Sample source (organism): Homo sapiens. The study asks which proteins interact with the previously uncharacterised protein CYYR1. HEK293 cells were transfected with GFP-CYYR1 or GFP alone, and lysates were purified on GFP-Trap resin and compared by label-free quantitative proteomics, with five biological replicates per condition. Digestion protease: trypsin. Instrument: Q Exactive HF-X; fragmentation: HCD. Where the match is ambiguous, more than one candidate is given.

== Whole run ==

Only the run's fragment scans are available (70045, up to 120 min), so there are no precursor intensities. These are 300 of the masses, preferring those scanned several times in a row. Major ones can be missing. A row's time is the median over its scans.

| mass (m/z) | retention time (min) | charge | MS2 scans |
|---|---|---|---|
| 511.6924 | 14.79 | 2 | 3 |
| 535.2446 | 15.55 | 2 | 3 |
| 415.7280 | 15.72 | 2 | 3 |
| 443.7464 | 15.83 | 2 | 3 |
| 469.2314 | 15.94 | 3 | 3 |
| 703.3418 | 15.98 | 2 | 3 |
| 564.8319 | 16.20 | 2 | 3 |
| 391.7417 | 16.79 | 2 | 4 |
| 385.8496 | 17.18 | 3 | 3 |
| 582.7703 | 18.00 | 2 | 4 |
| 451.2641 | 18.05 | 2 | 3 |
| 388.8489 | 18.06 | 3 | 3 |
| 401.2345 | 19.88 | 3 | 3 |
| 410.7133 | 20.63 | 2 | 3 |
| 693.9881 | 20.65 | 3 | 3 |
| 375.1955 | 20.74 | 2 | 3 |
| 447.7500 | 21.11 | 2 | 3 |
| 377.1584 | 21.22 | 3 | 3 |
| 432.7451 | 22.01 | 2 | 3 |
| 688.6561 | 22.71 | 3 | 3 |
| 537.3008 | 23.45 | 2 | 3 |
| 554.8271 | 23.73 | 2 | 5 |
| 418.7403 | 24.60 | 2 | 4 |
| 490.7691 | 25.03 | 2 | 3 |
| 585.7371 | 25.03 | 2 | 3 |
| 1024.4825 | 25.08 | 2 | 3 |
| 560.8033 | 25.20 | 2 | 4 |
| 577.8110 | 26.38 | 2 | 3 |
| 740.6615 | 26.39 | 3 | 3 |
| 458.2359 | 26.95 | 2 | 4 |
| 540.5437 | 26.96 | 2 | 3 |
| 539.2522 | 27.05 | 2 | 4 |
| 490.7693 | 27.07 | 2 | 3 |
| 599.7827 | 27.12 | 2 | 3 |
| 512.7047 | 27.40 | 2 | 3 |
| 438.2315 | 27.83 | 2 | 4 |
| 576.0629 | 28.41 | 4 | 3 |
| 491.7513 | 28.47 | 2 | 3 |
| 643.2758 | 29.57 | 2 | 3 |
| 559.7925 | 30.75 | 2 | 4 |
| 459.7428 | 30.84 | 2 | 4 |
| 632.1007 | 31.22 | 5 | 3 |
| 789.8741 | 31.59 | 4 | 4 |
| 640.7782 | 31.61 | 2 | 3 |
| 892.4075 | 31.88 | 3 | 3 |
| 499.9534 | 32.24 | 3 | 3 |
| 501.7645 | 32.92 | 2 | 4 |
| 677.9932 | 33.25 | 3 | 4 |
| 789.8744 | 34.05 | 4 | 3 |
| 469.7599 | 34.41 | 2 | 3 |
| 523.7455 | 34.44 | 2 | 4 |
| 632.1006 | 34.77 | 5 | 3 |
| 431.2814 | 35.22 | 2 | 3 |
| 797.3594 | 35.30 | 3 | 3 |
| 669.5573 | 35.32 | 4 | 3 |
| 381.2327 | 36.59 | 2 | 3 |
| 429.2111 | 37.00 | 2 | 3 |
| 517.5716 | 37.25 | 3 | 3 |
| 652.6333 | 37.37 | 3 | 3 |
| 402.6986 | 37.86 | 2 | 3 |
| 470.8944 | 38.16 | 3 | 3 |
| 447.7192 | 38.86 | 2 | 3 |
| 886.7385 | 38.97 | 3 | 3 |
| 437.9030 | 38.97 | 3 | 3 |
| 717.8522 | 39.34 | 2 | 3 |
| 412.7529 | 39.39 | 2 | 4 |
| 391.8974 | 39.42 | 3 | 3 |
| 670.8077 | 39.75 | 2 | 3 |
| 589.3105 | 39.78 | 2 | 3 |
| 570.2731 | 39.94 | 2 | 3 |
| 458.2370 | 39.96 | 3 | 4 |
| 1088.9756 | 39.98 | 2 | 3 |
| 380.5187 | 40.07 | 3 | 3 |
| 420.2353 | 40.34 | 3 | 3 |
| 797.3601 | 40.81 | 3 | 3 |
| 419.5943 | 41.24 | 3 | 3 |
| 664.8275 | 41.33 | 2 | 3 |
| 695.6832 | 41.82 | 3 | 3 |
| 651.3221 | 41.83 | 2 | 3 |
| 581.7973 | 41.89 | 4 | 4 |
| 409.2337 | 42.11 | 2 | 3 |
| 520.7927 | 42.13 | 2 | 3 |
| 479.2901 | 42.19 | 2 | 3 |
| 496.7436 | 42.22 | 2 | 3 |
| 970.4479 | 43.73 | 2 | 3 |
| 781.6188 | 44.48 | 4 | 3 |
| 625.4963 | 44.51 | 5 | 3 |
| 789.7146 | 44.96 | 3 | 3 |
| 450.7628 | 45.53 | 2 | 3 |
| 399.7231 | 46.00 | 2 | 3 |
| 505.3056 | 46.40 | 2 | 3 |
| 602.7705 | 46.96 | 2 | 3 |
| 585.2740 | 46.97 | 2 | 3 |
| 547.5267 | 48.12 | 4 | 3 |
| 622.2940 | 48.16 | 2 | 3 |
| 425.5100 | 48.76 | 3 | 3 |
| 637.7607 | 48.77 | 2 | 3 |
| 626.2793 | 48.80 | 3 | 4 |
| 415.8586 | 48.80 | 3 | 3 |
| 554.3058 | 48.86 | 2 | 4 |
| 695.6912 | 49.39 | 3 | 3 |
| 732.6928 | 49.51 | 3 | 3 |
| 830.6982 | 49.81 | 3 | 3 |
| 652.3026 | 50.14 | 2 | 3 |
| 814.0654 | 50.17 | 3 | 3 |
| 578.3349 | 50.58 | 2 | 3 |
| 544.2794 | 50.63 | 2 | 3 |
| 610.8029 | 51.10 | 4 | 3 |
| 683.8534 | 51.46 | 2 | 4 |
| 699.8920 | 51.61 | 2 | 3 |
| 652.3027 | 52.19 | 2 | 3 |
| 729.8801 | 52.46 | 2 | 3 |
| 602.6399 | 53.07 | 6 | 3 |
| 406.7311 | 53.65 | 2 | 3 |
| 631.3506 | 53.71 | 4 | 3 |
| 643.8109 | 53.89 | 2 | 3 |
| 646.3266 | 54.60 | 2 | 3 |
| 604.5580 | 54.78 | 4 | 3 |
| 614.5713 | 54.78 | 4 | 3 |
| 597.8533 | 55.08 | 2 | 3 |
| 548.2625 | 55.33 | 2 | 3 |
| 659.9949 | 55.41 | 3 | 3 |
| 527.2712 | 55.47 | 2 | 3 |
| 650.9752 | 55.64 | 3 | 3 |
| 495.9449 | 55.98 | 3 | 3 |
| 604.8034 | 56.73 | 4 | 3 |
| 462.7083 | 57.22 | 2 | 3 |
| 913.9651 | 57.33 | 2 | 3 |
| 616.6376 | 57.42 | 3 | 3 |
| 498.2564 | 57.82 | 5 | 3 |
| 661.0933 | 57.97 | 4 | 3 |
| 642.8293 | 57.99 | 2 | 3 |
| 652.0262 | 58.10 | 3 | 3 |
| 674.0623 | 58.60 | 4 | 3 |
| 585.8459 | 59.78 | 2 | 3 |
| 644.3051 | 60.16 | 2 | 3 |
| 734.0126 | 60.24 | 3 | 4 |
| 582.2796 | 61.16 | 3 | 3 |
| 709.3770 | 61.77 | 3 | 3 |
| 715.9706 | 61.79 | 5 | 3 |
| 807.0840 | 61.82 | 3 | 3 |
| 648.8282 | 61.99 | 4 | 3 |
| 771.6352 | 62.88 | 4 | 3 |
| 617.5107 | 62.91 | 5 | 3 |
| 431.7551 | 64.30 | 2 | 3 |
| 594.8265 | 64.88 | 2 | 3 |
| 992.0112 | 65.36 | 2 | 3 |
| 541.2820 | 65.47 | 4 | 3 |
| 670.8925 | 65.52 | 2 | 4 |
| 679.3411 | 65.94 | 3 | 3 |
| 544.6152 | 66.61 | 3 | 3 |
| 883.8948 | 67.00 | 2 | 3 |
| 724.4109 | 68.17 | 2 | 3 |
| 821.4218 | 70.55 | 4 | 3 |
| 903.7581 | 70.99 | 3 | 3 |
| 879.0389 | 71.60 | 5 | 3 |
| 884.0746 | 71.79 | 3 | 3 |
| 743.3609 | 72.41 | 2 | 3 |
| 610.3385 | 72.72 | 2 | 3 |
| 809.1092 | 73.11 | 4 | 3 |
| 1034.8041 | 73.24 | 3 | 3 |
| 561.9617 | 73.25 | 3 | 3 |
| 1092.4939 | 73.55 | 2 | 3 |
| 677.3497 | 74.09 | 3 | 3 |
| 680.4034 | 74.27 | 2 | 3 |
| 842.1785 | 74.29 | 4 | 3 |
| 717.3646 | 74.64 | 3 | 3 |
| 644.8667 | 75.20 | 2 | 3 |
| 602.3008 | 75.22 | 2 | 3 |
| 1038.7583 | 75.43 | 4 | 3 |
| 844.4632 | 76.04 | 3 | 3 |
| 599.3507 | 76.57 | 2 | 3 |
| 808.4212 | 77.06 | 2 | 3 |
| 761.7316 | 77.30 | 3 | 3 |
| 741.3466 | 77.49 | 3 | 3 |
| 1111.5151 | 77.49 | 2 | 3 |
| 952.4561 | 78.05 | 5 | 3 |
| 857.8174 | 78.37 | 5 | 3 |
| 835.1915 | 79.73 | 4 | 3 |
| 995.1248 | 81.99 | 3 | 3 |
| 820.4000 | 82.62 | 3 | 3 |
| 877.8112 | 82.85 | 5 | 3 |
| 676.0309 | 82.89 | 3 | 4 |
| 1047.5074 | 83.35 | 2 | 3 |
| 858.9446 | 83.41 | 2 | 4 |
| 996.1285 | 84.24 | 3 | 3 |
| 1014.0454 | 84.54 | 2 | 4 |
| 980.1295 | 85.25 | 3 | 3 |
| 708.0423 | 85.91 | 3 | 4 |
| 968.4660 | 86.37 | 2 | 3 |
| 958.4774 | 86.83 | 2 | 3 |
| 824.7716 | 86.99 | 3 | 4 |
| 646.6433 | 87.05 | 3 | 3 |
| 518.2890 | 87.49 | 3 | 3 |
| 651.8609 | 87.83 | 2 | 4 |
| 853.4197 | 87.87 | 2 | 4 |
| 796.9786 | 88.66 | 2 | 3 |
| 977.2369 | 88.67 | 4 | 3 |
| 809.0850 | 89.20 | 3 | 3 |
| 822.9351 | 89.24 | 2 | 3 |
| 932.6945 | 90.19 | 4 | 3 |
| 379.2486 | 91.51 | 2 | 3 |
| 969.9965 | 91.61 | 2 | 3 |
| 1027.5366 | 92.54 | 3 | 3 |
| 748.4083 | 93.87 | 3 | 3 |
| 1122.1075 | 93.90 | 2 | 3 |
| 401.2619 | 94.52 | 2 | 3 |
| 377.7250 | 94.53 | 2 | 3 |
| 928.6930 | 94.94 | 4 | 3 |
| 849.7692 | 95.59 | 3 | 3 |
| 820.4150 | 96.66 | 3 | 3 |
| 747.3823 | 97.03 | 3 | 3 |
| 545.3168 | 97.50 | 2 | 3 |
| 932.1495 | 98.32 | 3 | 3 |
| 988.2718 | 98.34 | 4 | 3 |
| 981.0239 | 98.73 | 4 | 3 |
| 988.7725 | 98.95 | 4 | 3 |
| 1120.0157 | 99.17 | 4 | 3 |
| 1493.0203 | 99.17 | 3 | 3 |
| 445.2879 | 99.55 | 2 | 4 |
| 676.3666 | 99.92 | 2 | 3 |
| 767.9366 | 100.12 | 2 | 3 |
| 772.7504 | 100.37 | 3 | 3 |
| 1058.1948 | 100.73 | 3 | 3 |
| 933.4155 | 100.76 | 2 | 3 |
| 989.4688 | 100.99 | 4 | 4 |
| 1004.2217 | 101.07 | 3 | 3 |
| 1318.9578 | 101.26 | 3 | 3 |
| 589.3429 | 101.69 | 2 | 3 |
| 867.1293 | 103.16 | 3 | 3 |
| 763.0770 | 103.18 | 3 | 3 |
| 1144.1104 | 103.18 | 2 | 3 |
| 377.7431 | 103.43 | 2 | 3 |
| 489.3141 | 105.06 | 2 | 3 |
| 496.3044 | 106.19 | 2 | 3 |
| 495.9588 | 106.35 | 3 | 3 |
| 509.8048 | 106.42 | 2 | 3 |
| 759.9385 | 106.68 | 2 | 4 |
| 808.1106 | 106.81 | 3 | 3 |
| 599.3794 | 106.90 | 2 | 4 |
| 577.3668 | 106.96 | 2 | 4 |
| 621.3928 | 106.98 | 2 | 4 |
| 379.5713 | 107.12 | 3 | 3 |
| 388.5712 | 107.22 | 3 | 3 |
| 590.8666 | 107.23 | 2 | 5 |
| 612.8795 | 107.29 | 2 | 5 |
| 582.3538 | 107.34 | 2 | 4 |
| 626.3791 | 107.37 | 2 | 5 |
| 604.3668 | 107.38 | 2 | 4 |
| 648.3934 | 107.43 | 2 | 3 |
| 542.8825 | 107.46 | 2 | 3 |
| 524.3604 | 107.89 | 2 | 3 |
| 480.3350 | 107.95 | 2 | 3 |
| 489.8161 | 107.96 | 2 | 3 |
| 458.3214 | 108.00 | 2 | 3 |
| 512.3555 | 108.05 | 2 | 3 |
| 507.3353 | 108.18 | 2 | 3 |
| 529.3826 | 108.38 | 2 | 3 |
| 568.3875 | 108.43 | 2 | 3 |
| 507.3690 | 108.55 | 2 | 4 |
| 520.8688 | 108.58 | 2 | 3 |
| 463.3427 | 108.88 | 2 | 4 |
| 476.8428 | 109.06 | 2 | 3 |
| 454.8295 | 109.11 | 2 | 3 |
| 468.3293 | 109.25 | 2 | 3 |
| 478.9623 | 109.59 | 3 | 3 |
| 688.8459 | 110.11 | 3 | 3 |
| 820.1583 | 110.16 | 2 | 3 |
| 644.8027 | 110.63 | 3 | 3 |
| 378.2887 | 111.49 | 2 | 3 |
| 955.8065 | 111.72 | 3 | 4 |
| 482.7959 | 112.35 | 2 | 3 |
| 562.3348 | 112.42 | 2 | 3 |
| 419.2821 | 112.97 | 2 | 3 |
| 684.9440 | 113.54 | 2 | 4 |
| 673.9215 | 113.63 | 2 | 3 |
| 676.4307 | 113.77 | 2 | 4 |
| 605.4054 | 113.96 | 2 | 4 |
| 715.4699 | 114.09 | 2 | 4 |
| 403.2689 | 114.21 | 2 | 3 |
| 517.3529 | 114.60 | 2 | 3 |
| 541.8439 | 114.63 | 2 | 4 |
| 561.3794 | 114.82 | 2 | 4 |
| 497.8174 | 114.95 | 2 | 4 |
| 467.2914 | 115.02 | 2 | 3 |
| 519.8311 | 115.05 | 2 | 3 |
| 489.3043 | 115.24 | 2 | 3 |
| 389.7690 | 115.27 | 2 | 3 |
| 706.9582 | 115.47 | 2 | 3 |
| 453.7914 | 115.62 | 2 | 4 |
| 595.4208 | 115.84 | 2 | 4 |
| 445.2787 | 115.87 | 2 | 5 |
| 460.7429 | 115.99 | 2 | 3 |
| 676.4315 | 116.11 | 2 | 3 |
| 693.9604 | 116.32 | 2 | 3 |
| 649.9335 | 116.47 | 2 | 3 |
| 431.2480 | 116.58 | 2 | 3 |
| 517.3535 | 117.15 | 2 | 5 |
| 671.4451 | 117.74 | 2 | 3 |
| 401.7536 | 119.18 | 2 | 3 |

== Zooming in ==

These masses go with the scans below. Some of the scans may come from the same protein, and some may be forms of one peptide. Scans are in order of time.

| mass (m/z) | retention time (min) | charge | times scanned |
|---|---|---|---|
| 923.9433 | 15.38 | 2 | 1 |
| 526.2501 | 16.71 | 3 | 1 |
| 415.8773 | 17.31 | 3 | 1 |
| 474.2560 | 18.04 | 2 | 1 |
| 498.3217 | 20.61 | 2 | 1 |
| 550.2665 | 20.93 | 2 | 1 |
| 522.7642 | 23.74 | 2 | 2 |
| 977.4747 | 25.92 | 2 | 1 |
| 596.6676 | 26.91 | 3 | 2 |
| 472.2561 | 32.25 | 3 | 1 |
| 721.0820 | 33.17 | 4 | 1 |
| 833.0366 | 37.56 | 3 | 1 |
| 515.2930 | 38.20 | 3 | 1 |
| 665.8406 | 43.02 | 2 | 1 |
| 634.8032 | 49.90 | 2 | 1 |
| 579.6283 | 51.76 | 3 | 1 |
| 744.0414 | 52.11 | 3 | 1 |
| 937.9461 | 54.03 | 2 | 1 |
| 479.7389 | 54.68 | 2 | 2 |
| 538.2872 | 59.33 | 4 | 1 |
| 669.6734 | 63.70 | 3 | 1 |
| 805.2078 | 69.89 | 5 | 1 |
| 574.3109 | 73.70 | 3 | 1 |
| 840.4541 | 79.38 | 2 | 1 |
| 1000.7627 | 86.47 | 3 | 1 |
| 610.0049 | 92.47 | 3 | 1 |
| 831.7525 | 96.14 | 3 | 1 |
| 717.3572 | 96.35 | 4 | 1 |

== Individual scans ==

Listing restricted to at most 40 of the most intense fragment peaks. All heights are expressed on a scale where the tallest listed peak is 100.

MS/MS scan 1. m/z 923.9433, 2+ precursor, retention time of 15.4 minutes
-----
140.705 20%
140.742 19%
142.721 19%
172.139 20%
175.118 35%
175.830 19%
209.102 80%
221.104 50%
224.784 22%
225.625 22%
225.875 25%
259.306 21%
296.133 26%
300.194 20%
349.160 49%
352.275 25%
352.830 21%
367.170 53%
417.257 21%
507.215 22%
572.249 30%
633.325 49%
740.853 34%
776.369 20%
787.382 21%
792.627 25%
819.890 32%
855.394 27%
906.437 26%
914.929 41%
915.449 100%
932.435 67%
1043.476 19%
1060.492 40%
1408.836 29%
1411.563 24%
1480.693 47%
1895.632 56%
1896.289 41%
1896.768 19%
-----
Peptide call: HASAPSHVQPSDSEKNR (firm)
Explained peaks: 175.118 (y1), 209.102 (b2), 296.133 (b3), 349.160 (b4-H2O), 367.170 (b4), 417.257 (y3), 633.325 (y5), 740.853 (y13^2), 776.369 (y14^2), 787.382 (b8), 819.890 (y15^2), 855.394 (y16^2), 914.929 (precursor-H2O^2), 915.449 (b9), 932.435 (y8), 1043.476 (y9-NH3), 1060.492 (y9), 1480.693 (y13)

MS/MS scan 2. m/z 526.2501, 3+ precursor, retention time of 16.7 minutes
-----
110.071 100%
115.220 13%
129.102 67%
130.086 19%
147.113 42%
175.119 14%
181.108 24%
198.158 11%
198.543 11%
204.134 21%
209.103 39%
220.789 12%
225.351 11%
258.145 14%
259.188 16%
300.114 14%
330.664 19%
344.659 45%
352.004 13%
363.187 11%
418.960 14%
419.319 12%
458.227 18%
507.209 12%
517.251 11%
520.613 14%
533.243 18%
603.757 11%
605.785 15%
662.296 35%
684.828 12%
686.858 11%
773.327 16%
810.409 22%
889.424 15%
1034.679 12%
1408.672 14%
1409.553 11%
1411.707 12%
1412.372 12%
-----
Against scan 1, the neutral mass is about 270.14 Da lighter. Recurring here: scan 1's b2. Moved by the same mass, divided by the ion's charge: scan 1's y3 to 147.113 (y1 here), y5 to 363.187 (y3 here), y8 to 662.296 (y6 here), y13^2 to 605.785 (y11^2 here), y15^2 to 684.828 (y13^2 here).
Peptide call: HASAPSHVQPSDSEK (good)
Explained peaks: 110.071 (imm. H), 129.102 (y1-H2O), 130.086 (y1-NH3), 147.113 (y1), 181.108 (a2), 209.103 (b2), 258.145 (y2-H2O), 344.659 (b7^2), 363.187 (y3), 458.227 (b9^2), 533.243 (b6-H2O), 605.785 (y11^2), 662.296 (y6), 684.828 (y13^2), 773.327 (y7-NH3), 889.424 (y8)

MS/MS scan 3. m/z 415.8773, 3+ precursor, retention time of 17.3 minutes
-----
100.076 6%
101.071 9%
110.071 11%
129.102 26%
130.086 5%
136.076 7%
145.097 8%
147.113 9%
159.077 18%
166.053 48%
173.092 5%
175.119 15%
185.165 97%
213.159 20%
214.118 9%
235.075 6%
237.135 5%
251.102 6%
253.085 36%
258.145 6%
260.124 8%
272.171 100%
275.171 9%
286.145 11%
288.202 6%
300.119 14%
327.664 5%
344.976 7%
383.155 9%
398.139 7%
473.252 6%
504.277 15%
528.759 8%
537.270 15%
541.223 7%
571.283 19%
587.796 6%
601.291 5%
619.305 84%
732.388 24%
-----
Peptide call: ATQEENRELR (fair)
Explained peaks: 101.071 (imm. Q), 145.097 (a2), 173.092 (b2), 175.119 (y1), 288.202 (y2), 528.759 (y8-NH3^2), 537.270 (y8^2), 541.223 (b5-H2O), 587.796 (y9^2)

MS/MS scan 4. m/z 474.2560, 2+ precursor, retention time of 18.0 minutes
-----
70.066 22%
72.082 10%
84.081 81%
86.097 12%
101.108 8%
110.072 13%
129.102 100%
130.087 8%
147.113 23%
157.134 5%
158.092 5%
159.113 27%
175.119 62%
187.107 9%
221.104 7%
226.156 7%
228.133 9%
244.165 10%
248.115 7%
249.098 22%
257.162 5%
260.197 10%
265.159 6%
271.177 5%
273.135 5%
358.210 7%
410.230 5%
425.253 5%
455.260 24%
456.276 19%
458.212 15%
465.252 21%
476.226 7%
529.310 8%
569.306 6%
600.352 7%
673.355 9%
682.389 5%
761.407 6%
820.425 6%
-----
Peptide call: QHLNPPGGK (firm)
Explained peaks: 70.066 (imm. P), 84.081 (imm. K-NH3), 86.097 (imm. L/I), 101.108 (imm. K), 110.072 (imm. H), 129.102 (y1-H2O), 130.087 (y1-NH3), 147.113 (y1), 187.107 (y2-NH3), 228.133 (y5^2), 248.115 (b2-H2O), 249.098 (b2-NH3), 358.210 (y4), 410.230 (y8^2), 455.260 (y5), 465.252 (precursor-H2O^2), 476.226 (b4-NH3), 569.306 (y6), 682.389 (y7)

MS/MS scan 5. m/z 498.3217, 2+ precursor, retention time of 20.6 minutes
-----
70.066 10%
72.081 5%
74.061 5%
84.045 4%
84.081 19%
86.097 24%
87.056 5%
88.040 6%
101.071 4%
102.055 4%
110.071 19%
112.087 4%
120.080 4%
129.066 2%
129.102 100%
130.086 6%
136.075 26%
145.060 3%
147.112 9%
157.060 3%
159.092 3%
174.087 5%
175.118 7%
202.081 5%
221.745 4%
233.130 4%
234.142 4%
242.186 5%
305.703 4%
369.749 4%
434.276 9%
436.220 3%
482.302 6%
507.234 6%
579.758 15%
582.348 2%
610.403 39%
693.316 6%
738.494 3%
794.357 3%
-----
Peptide call: SGLKPPLRK (firm)
Explained peaks: 70.066 (imm. P), 84.081 (imm. K-NH3), 86.097 (imm. L/I), 112.087 (imm. R-NH3), 129.102 (y1-H2O), 130.086 (y1-NH3), 145.060 (b2), 147.112 (y1), 305.703 (y5^2), 369.749 (y6^2), 610.403 (y5), 738.494 (y6)

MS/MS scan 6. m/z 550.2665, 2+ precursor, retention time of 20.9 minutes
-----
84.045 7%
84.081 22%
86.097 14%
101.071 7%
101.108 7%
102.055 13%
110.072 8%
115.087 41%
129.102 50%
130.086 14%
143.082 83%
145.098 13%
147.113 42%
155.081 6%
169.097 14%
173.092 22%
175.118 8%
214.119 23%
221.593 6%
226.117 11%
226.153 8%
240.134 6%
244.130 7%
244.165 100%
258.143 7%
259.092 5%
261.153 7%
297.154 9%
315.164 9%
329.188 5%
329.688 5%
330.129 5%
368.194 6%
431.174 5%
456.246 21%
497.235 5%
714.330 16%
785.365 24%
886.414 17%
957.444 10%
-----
Peptide call: AAATAEEPDPK (firm)
Explained peaks: 84.045 (imm. E-H2O), 84.081 (imm. K-NH3), 101.108 (imm. K), 102.055 (imm. E), 115.087 (a2), 129.102 (y1-H2O), 130.086 (y1-NH3), 143.082 (b2), 145.098 (int(AT-CO)), 147.113 (y1), 155.081 (int(AT-H2O)), 173.092 (int(AT)), 214.119 (b3), 226.117 (int(AAT-H2O)), 226.153 (y2-H2O), 244.130 (int(AAT)), 244.165 (y2), 259.092 (int(EE)), 297.154 (b4-H2O), 315.164 (b4), 330.129 (int(AEE)), 368.194 (b5-H2O), 431.174 (int(TAEE)), 456.246 (y4), 497.235 (b6-H2O), 714.330 (y6), 785.365 (y7), 886.414 (y8), 957.444 (y9)

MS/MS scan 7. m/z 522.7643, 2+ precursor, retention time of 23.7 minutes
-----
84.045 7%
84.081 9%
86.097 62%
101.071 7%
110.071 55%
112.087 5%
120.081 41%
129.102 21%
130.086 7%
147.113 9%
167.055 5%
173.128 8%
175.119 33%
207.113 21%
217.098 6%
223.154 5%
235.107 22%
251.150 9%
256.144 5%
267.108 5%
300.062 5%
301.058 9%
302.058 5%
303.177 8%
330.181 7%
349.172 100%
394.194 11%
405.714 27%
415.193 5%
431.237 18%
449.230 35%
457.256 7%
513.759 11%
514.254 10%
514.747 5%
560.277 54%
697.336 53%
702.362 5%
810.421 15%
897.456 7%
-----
Peptide call: FSLHEQQR (firm)
Explained peaks: 84.045 (imm. E-H2O), 86.097 (imm. L/I), 101.071 (imm. Q), 110.071 (imm. H), 112.087 (imm. R-NH3), 120.081 (imm. F), 175.119 (y1), 207.113 (a2), 217.098 (b2-H2O), 223.154 (int(LH-CO)), 235.107 (b2), 251.150 (int(LH)), 267.108 (int(HE)), 303.177 (y2), 330.181 (b3-H2O), 349.172 (y5^2), 405.714 (y6^2), 431.237 (y3), 449.230 (y7^2), 513.759 (precursor-H2O^2), 514.254 (precursor-NH3^2), 560.277 (y4), 697.336 (y5), 810.421 (y6), 897.456 (y7)

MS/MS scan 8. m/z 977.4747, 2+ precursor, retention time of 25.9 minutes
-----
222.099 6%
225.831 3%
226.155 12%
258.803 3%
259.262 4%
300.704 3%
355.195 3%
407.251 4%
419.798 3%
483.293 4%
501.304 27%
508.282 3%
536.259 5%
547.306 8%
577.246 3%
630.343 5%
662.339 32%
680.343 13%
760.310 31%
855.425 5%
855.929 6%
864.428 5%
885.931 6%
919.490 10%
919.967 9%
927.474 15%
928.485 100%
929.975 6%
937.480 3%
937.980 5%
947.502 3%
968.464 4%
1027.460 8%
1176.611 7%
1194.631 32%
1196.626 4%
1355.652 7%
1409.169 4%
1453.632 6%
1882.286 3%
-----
Peptide call: none found

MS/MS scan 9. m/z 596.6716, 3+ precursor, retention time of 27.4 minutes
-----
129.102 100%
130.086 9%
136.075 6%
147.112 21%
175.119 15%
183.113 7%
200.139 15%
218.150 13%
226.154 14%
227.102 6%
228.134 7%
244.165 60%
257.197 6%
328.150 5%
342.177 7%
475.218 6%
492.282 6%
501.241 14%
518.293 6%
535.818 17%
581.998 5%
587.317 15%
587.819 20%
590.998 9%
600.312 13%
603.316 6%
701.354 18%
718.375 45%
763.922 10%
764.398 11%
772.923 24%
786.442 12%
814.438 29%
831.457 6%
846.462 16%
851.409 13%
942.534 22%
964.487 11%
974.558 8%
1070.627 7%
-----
Peptide call: RTENVTLKKPETFPK (firm)
Explained peaks: 129.102 (y1-H2O), 130.086 (y1-NH3), 147.112 (y1), 226.154 (y2-H2O), 227.102 (int(PE)), 244.165 (y2), 257.197 (int(KK)), 328.150 (int(PET)), 342.177 (b6-H2O^2), 475.218 (int(PETF)), 492.282 (y4), 501.241 (b4), 535.818 (b9^2), 590.998 (precursor-NH3^3), 600.312 (b5), 603.316 (y5-H2O), 701.354 (b6), 718.375 (y6), 763.922 (b13-H2O^2), 772.923 (b13^2), 786.442 (a7), 814.438 (b7), 846.462 (y7), 942.534 (b8), 974.558 (y8), 1070.627 (b9)

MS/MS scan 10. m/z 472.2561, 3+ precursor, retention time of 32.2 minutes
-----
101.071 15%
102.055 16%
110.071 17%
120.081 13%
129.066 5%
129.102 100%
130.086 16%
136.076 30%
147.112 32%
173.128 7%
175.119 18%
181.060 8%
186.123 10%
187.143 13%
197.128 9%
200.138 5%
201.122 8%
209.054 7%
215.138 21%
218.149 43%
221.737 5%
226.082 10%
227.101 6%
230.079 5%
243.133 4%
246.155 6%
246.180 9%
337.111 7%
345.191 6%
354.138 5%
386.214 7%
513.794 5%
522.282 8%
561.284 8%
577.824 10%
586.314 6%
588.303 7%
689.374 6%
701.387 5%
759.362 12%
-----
Peptide call: ENQQLIKEVDAK (good)
Explained peaks: 101.071 (imm. Q), 102.055 (a1), 129.102 (y1-H2O), 130.086 (y1-NH3), 147.112 (y1), 200.138 (y2-H2O), 201.122 (y2-NH3), 218.149 (y2), 226.082 (b2-H2O), 345.191 (y6^2), 354.138 (b3-H2O), 513.794 (y9-NH3^2), 561.284 (y5), 577.824 (y10-NH3^2), 689.374 (y6)

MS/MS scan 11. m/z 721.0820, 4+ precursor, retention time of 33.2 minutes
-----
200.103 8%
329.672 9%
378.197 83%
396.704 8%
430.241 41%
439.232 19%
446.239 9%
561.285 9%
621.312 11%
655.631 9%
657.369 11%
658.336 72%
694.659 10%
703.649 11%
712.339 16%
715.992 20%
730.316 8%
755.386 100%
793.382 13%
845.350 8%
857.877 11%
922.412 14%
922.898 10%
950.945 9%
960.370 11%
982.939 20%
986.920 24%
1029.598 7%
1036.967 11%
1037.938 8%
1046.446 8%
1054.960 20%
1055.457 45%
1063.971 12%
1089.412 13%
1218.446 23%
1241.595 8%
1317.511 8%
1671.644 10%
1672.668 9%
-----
Peptide call: QQKAPQEVEEDDGRSGAGEDPPMPASR (good)
Explained peaks: 329.672 (y6^2), 378.197 (y7^2), 396.704 (b7-H2O^2), 430.241 (y4), 439.232 (b4-NH3), 446.239 (b8-H2O^2), 561.285 (y5), 658.336 (y6), 755.386 (y7), 793.382 (b7-NH3), 857.877 (y17^2), 986.920 (y19^2), 1054.960 (b20-H2O^2), 1055.457 (b20-NH3^2), 1063.971 (b20^2)

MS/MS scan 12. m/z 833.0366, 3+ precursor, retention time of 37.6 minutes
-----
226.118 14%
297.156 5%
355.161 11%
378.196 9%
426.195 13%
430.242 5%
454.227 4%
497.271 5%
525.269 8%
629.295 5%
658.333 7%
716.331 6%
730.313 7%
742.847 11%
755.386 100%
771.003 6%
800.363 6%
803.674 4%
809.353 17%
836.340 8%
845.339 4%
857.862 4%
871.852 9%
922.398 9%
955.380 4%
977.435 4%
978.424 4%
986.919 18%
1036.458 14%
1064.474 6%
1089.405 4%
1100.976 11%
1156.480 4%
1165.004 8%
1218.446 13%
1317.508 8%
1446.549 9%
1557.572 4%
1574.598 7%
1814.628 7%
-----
Relative to scan 11, this peptide measures about 384.21 Da lighter. Recurring here: scan 11's y4, y6, y7, y7^2 and y19^2. Moved by the same mass, divided by the ion's charge: scan 11's b20^2 to 871.852 (b17^2 here).
Peptide call: APQEVEEDDGRSGAGEDPPMPASR (good)
Explained peaks: 226.118 (int(PQ)), 297.156 (b3), 355.161 (int(PQE)), 378.196 (y7^2), 426.195 (b4), 430.242 (y4), 454.227 (int(PQEV)), 497.271 (a5), 525.269 (b5), 658.333 (y6), 742.847 (y15^2), 755.386 (y7), 800.363 (y16^2), 809.353 (y23^3), 871.852 (b17^2), 922.398 (y18^2), 986.919 (y19^2), 1036.458 (y20^2), 1100.976 (y21^2), 1156.480 (y22-NH3^2), 1165.004 (y22^2)

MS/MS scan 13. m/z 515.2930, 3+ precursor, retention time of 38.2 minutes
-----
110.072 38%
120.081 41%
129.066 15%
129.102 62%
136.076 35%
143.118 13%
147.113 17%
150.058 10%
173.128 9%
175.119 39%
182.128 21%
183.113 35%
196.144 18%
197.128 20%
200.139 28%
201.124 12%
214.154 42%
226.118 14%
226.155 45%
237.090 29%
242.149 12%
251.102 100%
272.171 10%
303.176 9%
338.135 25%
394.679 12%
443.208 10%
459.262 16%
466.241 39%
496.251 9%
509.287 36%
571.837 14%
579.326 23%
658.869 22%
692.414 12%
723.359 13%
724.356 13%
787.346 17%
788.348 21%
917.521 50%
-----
Peptide call: QVSSPKPQIIYGAR (firm)
Explained peaks: 136.076 (imm. Y), 175.119 (y1), 200.139 (a2), 303.176 (y3), 459.262 (y8^2), 466.241 (y4), 509.287 (precursor-H2O^3), 571.837 (y10^2), 579.326 (y5), 658.869 (y12^2), 692.414 (y6), 917.521 (y8)

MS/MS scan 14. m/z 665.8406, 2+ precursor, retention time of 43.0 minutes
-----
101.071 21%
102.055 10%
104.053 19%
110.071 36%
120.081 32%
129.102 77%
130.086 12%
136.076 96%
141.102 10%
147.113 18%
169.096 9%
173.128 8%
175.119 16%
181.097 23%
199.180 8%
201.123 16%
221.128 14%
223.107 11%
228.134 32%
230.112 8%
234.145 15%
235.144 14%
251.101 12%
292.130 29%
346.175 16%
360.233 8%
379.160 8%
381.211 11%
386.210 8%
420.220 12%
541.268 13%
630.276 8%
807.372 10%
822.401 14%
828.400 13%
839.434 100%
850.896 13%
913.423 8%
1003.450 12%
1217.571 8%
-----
Peptide call: ISYQPENIRPN (firm)
Explained peaks: 101.071 (imm. Q), 102.055 (imm. E), 136.076 (imm. Y), 173.128 (a2), 201.123 (b2), 230.112 (y2), 346.175 (b3-H2O), 379.160 (int(SYQ)), 386.210 (y3), 420.220 (y7^2), 822.401 (y7-NH3), 839.434 (y7)

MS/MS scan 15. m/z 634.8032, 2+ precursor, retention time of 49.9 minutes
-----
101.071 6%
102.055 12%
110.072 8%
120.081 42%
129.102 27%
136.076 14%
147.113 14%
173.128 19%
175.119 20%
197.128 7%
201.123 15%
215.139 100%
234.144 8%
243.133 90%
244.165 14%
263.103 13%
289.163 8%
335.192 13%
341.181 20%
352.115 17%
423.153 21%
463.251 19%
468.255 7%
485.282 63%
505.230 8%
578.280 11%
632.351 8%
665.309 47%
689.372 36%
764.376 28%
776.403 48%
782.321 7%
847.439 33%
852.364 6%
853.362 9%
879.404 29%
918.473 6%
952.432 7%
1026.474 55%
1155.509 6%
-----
Peptide call: LEFDVSDGATSK (firm)
Explained peaks: 102.055 (imm. E), 120.081 (imm. F), 129.102 (y1-H2O), 147.113 (y1), 215.139 (a2), 234.144 (y2), 243.133 (b2), 263.103 (int(FD)), 335.192 (y3), 463.251 (y5), 505.230 (b4), 578.280 (y6), 665.309 (y7), 764.376 (y8), 879.404 (y9), 1026.474 (y10), 1155.509 (y11)

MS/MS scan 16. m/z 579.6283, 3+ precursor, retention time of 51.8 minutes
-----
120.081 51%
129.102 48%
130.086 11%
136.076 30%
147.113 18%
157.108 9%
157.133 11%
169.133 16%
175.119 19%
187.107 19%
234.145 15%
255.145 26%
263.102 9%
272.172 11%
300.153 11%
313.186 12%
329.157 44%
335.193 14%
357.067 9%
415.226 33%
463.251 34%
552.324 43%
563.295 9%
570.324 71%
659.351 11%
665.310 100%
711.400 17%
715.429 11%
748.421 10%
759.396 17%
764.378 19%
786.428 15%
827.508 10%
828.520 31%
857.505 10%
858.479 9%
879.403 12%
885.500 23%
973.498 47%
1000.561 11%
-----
Relative to scan 15, this peptide measures about 468.27 Da heavier. The peaks in common include scan 15's y1, y2, y3, y5, y7, y8 and y9. Moved by the same mass: scan 15's b2 to 711.400 (b7 here), b4 to 973.498 (b9 here).
Peptide call: SGPVKLEFDVSDGATSK (firm)
Explained peaks: 120.081 (imm. F), 129.102 (y1-H2O), 130.086 (y1-NH3), 147.113 (y1), 234.145 (y2), 335.193 (y3), 463.251 (y5), 665.310 (y7), 711.400 (b7), 764.378 (y8), 858.479 (b8), 879.403 (y9), 973.498 (b9)

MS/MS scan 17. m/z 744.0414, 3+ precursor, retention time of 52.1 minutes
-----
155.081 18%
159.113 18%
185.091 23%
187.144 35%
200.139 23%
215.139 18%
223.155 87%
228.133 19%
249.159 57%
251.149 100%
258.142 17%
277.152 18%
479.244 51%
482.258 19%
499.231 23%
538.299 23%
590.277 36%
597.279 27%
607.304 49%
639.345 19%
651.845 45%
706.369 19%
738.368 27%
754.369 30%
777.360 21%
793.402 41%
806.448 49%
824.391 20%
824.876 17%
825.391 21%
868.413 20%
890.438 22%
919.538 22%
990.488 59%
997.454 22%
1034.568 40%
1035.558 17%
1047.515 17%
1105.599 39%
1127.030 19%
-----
Peptide call: HLSSLTDNEQADIFERVQK (firm)
Explained peaks: 187.144 (int(LT-CO)), 200.139 (int(VQ-CO)), 215.139 (int(LT)), 223.155 (a2), 228.133 (int(VQ)), 251.149 (b2), 258.142 (y2-NH3), 499.231 (b9^2), 538.299 (b5), 639.345 (b6), 738.368 (precursor-NH3^3), 754.369 (b7), 777.360 (b14-H2O^2), 806.448 (y6), 868.413 (b8), 919.538 (y7), 990.488 (y17^2), 997.454 (b9), 1034.568 (y8), 1105.599 (y9)

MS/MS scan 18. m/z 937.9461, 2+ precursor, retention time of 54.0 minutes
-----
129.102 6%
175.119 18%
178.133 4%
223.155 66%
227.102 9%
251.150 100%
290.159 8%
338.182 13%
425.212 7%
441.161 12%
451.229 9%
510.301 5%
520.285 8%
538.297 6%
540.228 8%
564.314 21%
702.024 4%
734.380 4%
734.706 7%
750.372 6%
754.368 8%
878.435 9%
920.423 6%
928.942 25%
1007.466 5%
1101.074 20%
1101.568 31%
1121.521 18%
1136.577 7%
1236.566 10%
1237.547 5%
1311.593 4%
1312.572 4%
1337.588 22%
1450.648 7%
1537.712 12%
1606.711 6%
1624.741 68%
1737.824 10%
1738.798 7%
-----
Relative to scan 17, this peptide measures about 355.22 Da lighter. Shared peaks include scan 17's b2, b5 and b7. Shifted by that mass: that scan's y6 to 451.229 (y3 here), y7 to 564.314 (y4 here), y9 to 750.372 (y6 here).
Peptide call: HLSSLTDNEQADIFER (firm)
Explained peaks: 175.119 (y1), 223.155 (a2), 251.150 (b2), 338.182 (b3), 425.212 (b4), 451.229 (y3), 510.301 (a5), 520.285 (b5-H2O), 538.297 (b5), 564.314 (y4), 750.372 (y6), 754.368 (b7), 878.435 (y7), 928.942 (precursor-H2O^2), 1007.466 (y8), 1121.521 (y9), 1311.593 (b12), 1337.588 (y11), 1537.712 (y13), 1624.741 (y14), 1737.824 (y15)

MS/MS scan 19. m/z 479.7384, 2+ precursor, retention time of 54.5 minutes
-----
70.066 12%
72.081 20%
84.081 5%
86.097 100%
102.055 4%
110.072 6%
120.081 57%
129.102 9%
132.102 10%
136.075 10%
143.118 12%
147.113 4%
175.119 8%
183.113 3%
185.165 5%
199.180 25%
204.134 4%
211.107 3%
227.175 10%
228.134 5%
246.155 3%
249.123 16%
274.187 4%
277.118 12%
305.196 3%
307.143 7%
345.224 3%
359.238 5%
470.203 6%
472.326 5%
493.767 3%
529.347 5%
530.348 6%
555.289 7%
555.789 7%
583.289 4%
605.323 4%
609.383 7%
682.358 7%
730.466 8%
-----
Peptide call: FEVLYCGK (firm)
Explained peaks: 72.081 (imm. V), 84.081 (imm. K-NH3), 86.097 (imm. L/I), 102.055 (imm. E), 120.081 (imm. F), 129.102 (y1-H2O), 136.075 (imm. Y), 147.113 (y1), 204.134 (y2), 249.123 (a2), 277.118 (b2), 307.143 (y3), 470.203 (y4), 583.289 (y5), 682.358 (y6)

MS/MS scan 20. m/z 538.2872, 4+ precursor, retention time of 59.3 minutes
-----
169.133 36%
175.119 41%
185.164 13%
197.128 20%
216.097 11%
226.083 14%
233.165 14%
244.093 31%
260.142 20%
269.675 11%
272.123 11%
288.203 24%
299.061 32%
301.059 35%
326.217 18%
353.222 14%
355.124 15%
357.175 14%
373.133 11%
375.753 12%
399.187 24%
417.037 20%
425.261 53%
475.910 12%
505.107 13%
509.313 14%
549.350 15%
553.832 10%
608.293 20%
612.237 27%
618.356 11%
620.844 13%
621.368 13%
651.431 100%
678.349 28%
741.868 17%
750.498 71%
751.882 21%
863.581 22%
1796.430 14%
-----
Peptide call: MKPVSDQEENELVILHLR (firm)
Explained peaks: 169.133 (int(PV-CO)), 175.119 (y1), 197.128 (int(PV)), 216.097 (int(DQ-CO)), 244.093 (int(DQ)), 260.142 (b2), 269.675 (y4^2), 288.203 (y2), 326.217 (y5^2), 355.124 (int(DQE-H2O)), 357.175 (int(NEL)), 373.133 (int(DQE)), 375.753 (y6^2), 399.187 (int(PVSD)), 425.261 (y3), 553.832 (y9^2), 618.356 (y10^2), 651.431 (y5), 750.498 (y6), 863.581 (y7)

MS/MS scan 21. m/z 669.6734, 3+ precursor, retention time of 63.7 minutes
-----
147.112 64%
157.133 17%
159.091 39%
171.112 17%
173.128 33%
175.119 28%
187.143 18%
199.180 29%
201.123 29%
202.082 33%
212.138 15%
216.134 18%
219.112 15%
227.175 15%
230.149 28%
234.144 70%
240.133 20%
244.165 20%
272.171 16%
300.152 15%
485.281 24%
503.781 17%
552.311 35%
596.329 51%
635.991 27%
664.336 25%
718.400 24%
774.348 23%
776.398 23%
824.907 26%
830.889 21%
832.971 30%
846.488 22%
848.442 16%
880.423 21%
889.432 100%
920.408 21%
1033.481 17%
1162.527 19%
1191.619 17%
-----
Peptide call: TKENEELTRICDDLISK (good)
Explained peaks: 147.112 (y1), 212.138 (b2-H2O), 216.134 (y2-H2O), 230.149 (b2), 234.144 (y2), 635.991 (y16^3), 774.348 (b13^2), 824.907 (y14^2), 830.889 (b14^2), 880.423 (y15-H2O^2), 889.432 (y15^2)

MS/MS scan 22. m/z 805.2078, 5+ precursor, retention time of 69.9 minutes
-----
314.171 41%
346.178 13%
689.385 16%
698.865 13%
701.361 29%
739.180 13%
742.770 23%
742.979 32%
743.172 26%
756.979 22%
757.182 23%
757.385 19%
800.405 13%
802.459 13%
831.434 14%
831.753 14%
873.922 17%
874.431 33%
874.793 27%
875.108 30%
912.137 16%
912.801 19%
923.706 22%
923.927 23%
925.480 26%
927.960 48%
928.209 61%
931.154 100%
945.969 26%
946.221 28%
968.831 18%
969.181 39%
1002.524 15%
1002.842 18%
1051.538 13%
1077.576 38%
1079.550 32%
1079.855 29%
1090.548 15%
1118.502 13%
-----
Peptide call: LEAPFTQDDTLGLENSHPVWTQKENQQLIKEVDAK (good)
Explained peaks: 314.171 (b3), 346.178 (int(PFT)), 689.385 (y6), 698.865 (y12-H2O^2), 802.459 (y7), 831.434 (y21^3), 874.431 (y22^3), 912.137 (y23^3), 931.154 (y24^3), 968.831 (y25^3), 1002.524 (y26^3), 1077.576 (y18^2), 1118.502 (b10)

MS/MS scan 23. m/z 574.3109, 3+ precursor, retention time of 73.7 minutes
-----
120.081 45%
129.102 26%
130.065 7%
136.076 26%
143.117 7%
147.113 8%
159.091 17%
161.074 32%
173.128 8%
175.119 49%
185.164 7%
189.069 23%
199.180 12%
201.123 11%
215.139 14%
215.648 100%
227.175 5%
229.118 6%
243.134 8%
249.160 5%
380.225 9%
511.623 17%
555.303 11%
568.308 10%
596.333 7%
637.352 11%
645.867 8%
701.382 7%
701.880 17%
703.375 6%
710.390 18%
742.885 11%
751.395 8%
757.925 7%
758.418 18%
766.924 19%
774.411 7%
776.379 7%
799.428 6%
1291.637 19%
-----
Peptide call: GMLEVFRELTDVRR (firm)
Explained peaks: 120.081 (imm. F), 161.074 (a2), 175.119 (y1), 189.069 (b2), 201.123 (int(EV-CO)), 215.139 (int(LT)), 215.648 (y3^2), 229.118 (int(EV)), 243.134 (int(LE)), 380.225 (y6^2), 511.623 (y12^3), 555.303 (y13^3), 568.308 (precursor-H2O^3), 596.333 (y9^2), 637.352 (y10-NH3^2), 645.867 (y10^2), 701.382 (y11-H2O^2), 701.880 (y11-NH3^2), 710.390 (y11^2), 757.925 (y12-H2O^2), 758.418 (y12-NH3^2), 766.924 (y12^2), 1291.637 (b11)

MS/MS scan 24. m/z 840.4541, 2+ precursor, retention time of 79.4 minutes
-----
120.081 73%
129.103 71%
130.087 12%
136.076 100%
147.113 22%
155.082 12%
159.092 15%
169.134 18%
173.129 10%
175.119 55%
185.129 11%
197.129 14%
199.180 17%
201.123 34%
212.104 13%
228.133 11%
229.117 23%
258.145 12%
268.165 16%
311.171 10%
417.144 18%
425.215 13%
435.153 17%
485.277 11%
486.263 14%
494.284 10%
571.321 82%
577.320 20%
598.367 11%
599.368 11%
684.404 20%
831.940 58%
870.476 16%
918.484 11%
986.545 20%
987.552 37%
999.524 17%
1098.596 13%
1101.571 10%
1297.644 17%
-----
Peptide call: RGEIWQFLALQYR (tentative); or MRPTQQRRSLFMK at M+1 (speculative)
Different peptides fit this precursor.
Explained peaks under the best match: 120.081 (imm. F), 136.076 (imm. Y), 159.092 (imm. W), 175.119 (y1), 831.940 (precursor-NH3^2), 1101.571 (b9)

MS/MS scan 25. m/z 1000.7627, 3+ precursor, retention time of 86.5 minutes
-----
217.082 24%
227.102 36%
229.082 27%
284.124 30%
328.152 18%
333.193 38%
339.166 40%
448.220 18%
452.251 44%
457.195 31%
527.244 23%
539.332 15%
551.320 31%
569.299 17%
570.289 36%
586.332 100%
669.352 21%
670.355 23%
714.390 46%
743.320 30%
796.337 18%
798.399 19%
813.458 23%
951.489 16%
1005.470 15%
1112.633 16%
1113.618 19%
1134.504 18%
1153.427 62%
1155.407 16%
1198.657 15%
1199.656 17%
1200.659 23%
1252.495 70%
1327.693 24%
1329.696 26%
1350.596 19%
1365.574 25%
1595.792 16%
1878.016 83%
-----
Peptide call: SEPDKADPFSFEGPEIVDCDGCTIDWK (tentative)
Explained peaks: 217.082 (b2), 333.193 (y2), 448.220 (y3), 743.320 (b7), 1350.596 (b12)

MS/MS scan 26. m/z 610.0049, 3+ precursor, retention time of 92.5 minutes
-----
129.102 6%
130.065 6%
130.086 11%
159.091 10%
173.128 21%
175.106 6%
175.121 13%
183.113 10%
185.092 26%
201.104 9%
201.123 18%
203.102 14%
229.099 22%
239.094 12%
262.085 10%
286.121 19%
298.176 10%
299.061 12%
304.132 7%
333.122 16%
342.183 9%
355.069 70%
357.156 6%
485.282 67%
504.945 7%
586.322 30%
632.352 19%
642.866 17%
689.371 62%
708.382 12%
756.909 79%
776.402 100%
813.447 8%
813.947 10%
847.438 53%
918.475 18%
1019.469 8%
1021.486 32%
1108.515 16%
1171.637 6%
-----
Peptide call: TTLPMLPWLMAEIRR (good)
Explained peaks: 159.091 (imm. W), 175.106 (a2), 175.121 (y1), 185.092 (b2-H2O), 203.102 (b2), 298.176 (b3-H2O), 342.183 (int(LPM)), 504.945 (y12^3), 586.322 (y9^2), 642.866 (y10^2), 708.382 (y11^2), 756.909 (y12^2), 813.447 (y13^2), 813.947 (y13^2+i), 1171.637 (y9)

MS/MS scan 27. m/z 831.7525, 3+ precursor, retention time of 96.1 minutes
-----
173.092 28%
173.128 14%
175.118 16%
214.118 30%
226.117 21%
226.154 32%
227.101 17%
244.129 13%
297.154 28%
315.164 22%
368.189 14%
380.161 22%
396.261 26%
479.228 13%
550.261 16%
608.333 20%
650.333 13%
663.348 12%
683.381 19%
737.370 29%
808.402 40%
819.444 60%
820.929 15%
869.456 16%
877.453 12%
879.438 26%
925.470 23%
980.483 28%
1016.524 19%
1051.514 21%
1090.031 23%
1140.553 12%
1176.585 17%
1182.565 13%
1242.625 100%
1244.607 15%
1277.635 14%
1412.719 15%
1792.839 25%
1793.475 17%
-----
Peptide call: AAATAEEPDPKGIPEFWFTIFR (good)
Explained peaks: 173.092 (int(AT)), 175.118 (y1), 214.118 (b3), 226.117 (int(AAT-H2O)), 226.154 (int(PK)), 227.101 (int(EP)), 244.129 (int(AAT)), 297.154 (b4-H2O), 315.164 (b4), 368.189 (b5-H2O), 608.333 (int(PDPKGI)), 683.381 (y5), 819.444 (y13^2), 869.456 (y6), 925.470 (y15^2), 1016.524 (y7), 1090.031 (y18^2), 1140.553 (y19^2), 1242.625 (y9), 1412.719 (y11), 1792.839 (b17-H2O)
Probable co-eluting peptide: LCYVALDFEQEMATAASSSSLEK [z=3] - 380.161 (b3), 479.228 (b4), 550.261 (b5), 650.333 (y6), 663.348 (b6), 808.402 (y8), 879.438 (y9), 980.483 (y10), 1051.514 (y11)

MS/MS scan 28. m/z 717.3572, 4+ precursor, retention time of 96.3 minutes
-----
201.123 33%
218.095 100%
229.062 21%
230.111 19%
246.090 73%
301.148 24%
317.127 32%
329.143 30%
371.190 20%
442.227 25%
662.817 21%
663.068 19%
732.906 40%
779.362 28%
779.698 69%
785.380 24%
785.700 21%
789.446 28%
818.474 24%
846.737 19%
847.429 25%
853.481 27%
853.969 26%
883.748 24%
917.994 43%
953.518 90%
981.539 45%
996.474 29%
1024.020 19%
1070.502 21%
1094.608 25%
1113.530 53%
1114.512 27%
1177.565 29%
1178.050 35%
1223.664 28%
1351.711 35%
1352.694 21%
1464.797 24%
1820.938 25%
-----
Peptide call: VTQAIQSFCLEKIEEMLENAERER (tentative)
Explained peaks: 201.123 (b2), 785.380 (y19^3), 846.737 (y21^3), 996.474 (y16^2), 1113.530 (y18^2), 1177.565 (y19^2)

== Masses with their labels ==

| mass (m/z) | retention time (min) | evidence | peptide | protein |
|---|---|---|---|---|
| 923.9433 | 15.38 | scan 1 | HASAPSHVQPSDSEKNR | TBC1D4 |
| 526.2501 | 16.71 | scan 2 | HASAPSHVQPSDSEK | TBC1D4 |
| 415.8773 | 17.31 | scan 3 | ATQEENRELR (uncertain) | TACC3, if the peptide is right |
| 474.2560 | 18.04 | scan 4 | QHLNPPGGK | JPT2 |
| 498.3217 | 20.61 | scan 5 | SGLKPPLRK | TACC3 |
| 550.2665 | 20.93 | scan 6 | AAATAEEPDPK | NAP1L4 |
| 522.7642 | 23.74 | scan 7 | FSLHEQQR | TBC1D4 |
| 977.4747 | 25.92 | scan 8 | no label | - |
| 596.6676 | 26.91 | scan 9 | RTENVTLKKPETFPK | TRIM5 |
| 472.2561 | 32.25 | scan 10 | ENQQLIKEVDAK | TACC3 |
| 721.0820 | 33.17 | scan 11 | QQKAPQEVEEDDGRSGAGEDPPMPASR | TACC3 |
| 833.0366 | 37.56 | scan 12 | APQEVEEDDGRSGAGEDPPMPASR | TACC3 |
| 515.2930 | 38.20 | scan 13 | QVSSPKPQIIYGAR | TRIM5 |
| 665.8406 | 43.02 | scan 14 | ISYQPENIRPN | TRIM5 |
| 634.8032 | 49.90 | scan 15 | LEFDVSDGATSK | TACC3 |
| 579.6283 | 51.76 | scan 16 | SGPVKLEFDVSDGATSK | TACC3 |
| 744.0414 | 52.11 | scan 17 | HLSSLTDNEQADIFERVQK | TBC1D4 |
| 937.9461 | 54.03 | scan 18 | HLSSLTDNEQADIFER | TBC1D4 |
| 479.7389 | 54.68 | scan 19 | FEVLYCGK | TBC1D4 |
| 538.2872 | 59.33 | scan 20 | MKPVSDQEENELVILHLR | TBC1D4 |
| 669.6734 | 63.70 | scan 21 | TKENEELTRICDDLISK | TACC3 |
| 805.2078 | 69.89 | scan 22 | LEAPFTQDDTLGLENSHPVWTQKENQQLIKEVDAK | TACC3 |
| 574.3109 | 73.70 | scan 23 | GMLEVFRELTDVRR | TRIM5 |
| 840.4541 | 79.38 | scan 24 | RGEIWQFLALQYR (uncertain) | TBC1D4, if the peptide is right |
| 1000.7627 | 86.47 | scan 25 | SEPDKADPFSFEGPEIVDCDGCTIDWK (uncertain) | NAP1L4, if the peptide is right |
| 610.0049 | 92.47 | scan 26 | TTLPMLPWLMAEIRR | TBC1D4 |
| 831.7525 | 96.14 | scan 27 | AAATAEEPDPKGIPEFWFTIFR | NAP1L4 |
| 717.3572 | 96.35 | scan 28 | VTQAIQSFCLEKIEEMLENAERER (uncertain) | MRE11, if the peptide is right |

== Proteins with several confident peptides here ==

- Scans 1, 2, 7, 17, 18, 19, 20 and 26: 8 peptides of TBC1 domain family member 4 (TBC1D4, O60343). These scans cover residues 50-64, 202-209, 229-236, 339-355 and 483-519 of its 1298 residues. Scan 24 may belong here too.
- Scans 5, 10, 11, 12, 15, 16, 21 and 22: 8 peptides of Transforming acidic coiled-coil-containing protein 3 (TACC3, Q9Y6A5). These scans cover residues 78-112, 333-349, 361-369, 374-400 and 818-834 of its 838 residues. Scan 3 may belong here too.
- Scans 6 and 27: 2 peptides of Nucleosome assembly protein 1-like 4 (NAP1L4, Q99733). These scans cover residues 147-168 of its 375 residues. Scan 25 may belong here too.
- Scans 9, 13, 14 and 23: 4 peptides of Tripartite motif-containing protein 5 (TRIM5, Q9C035). These scans cover residues 60-70, 256-270, 283-296 and 319-332 of its 493 residues.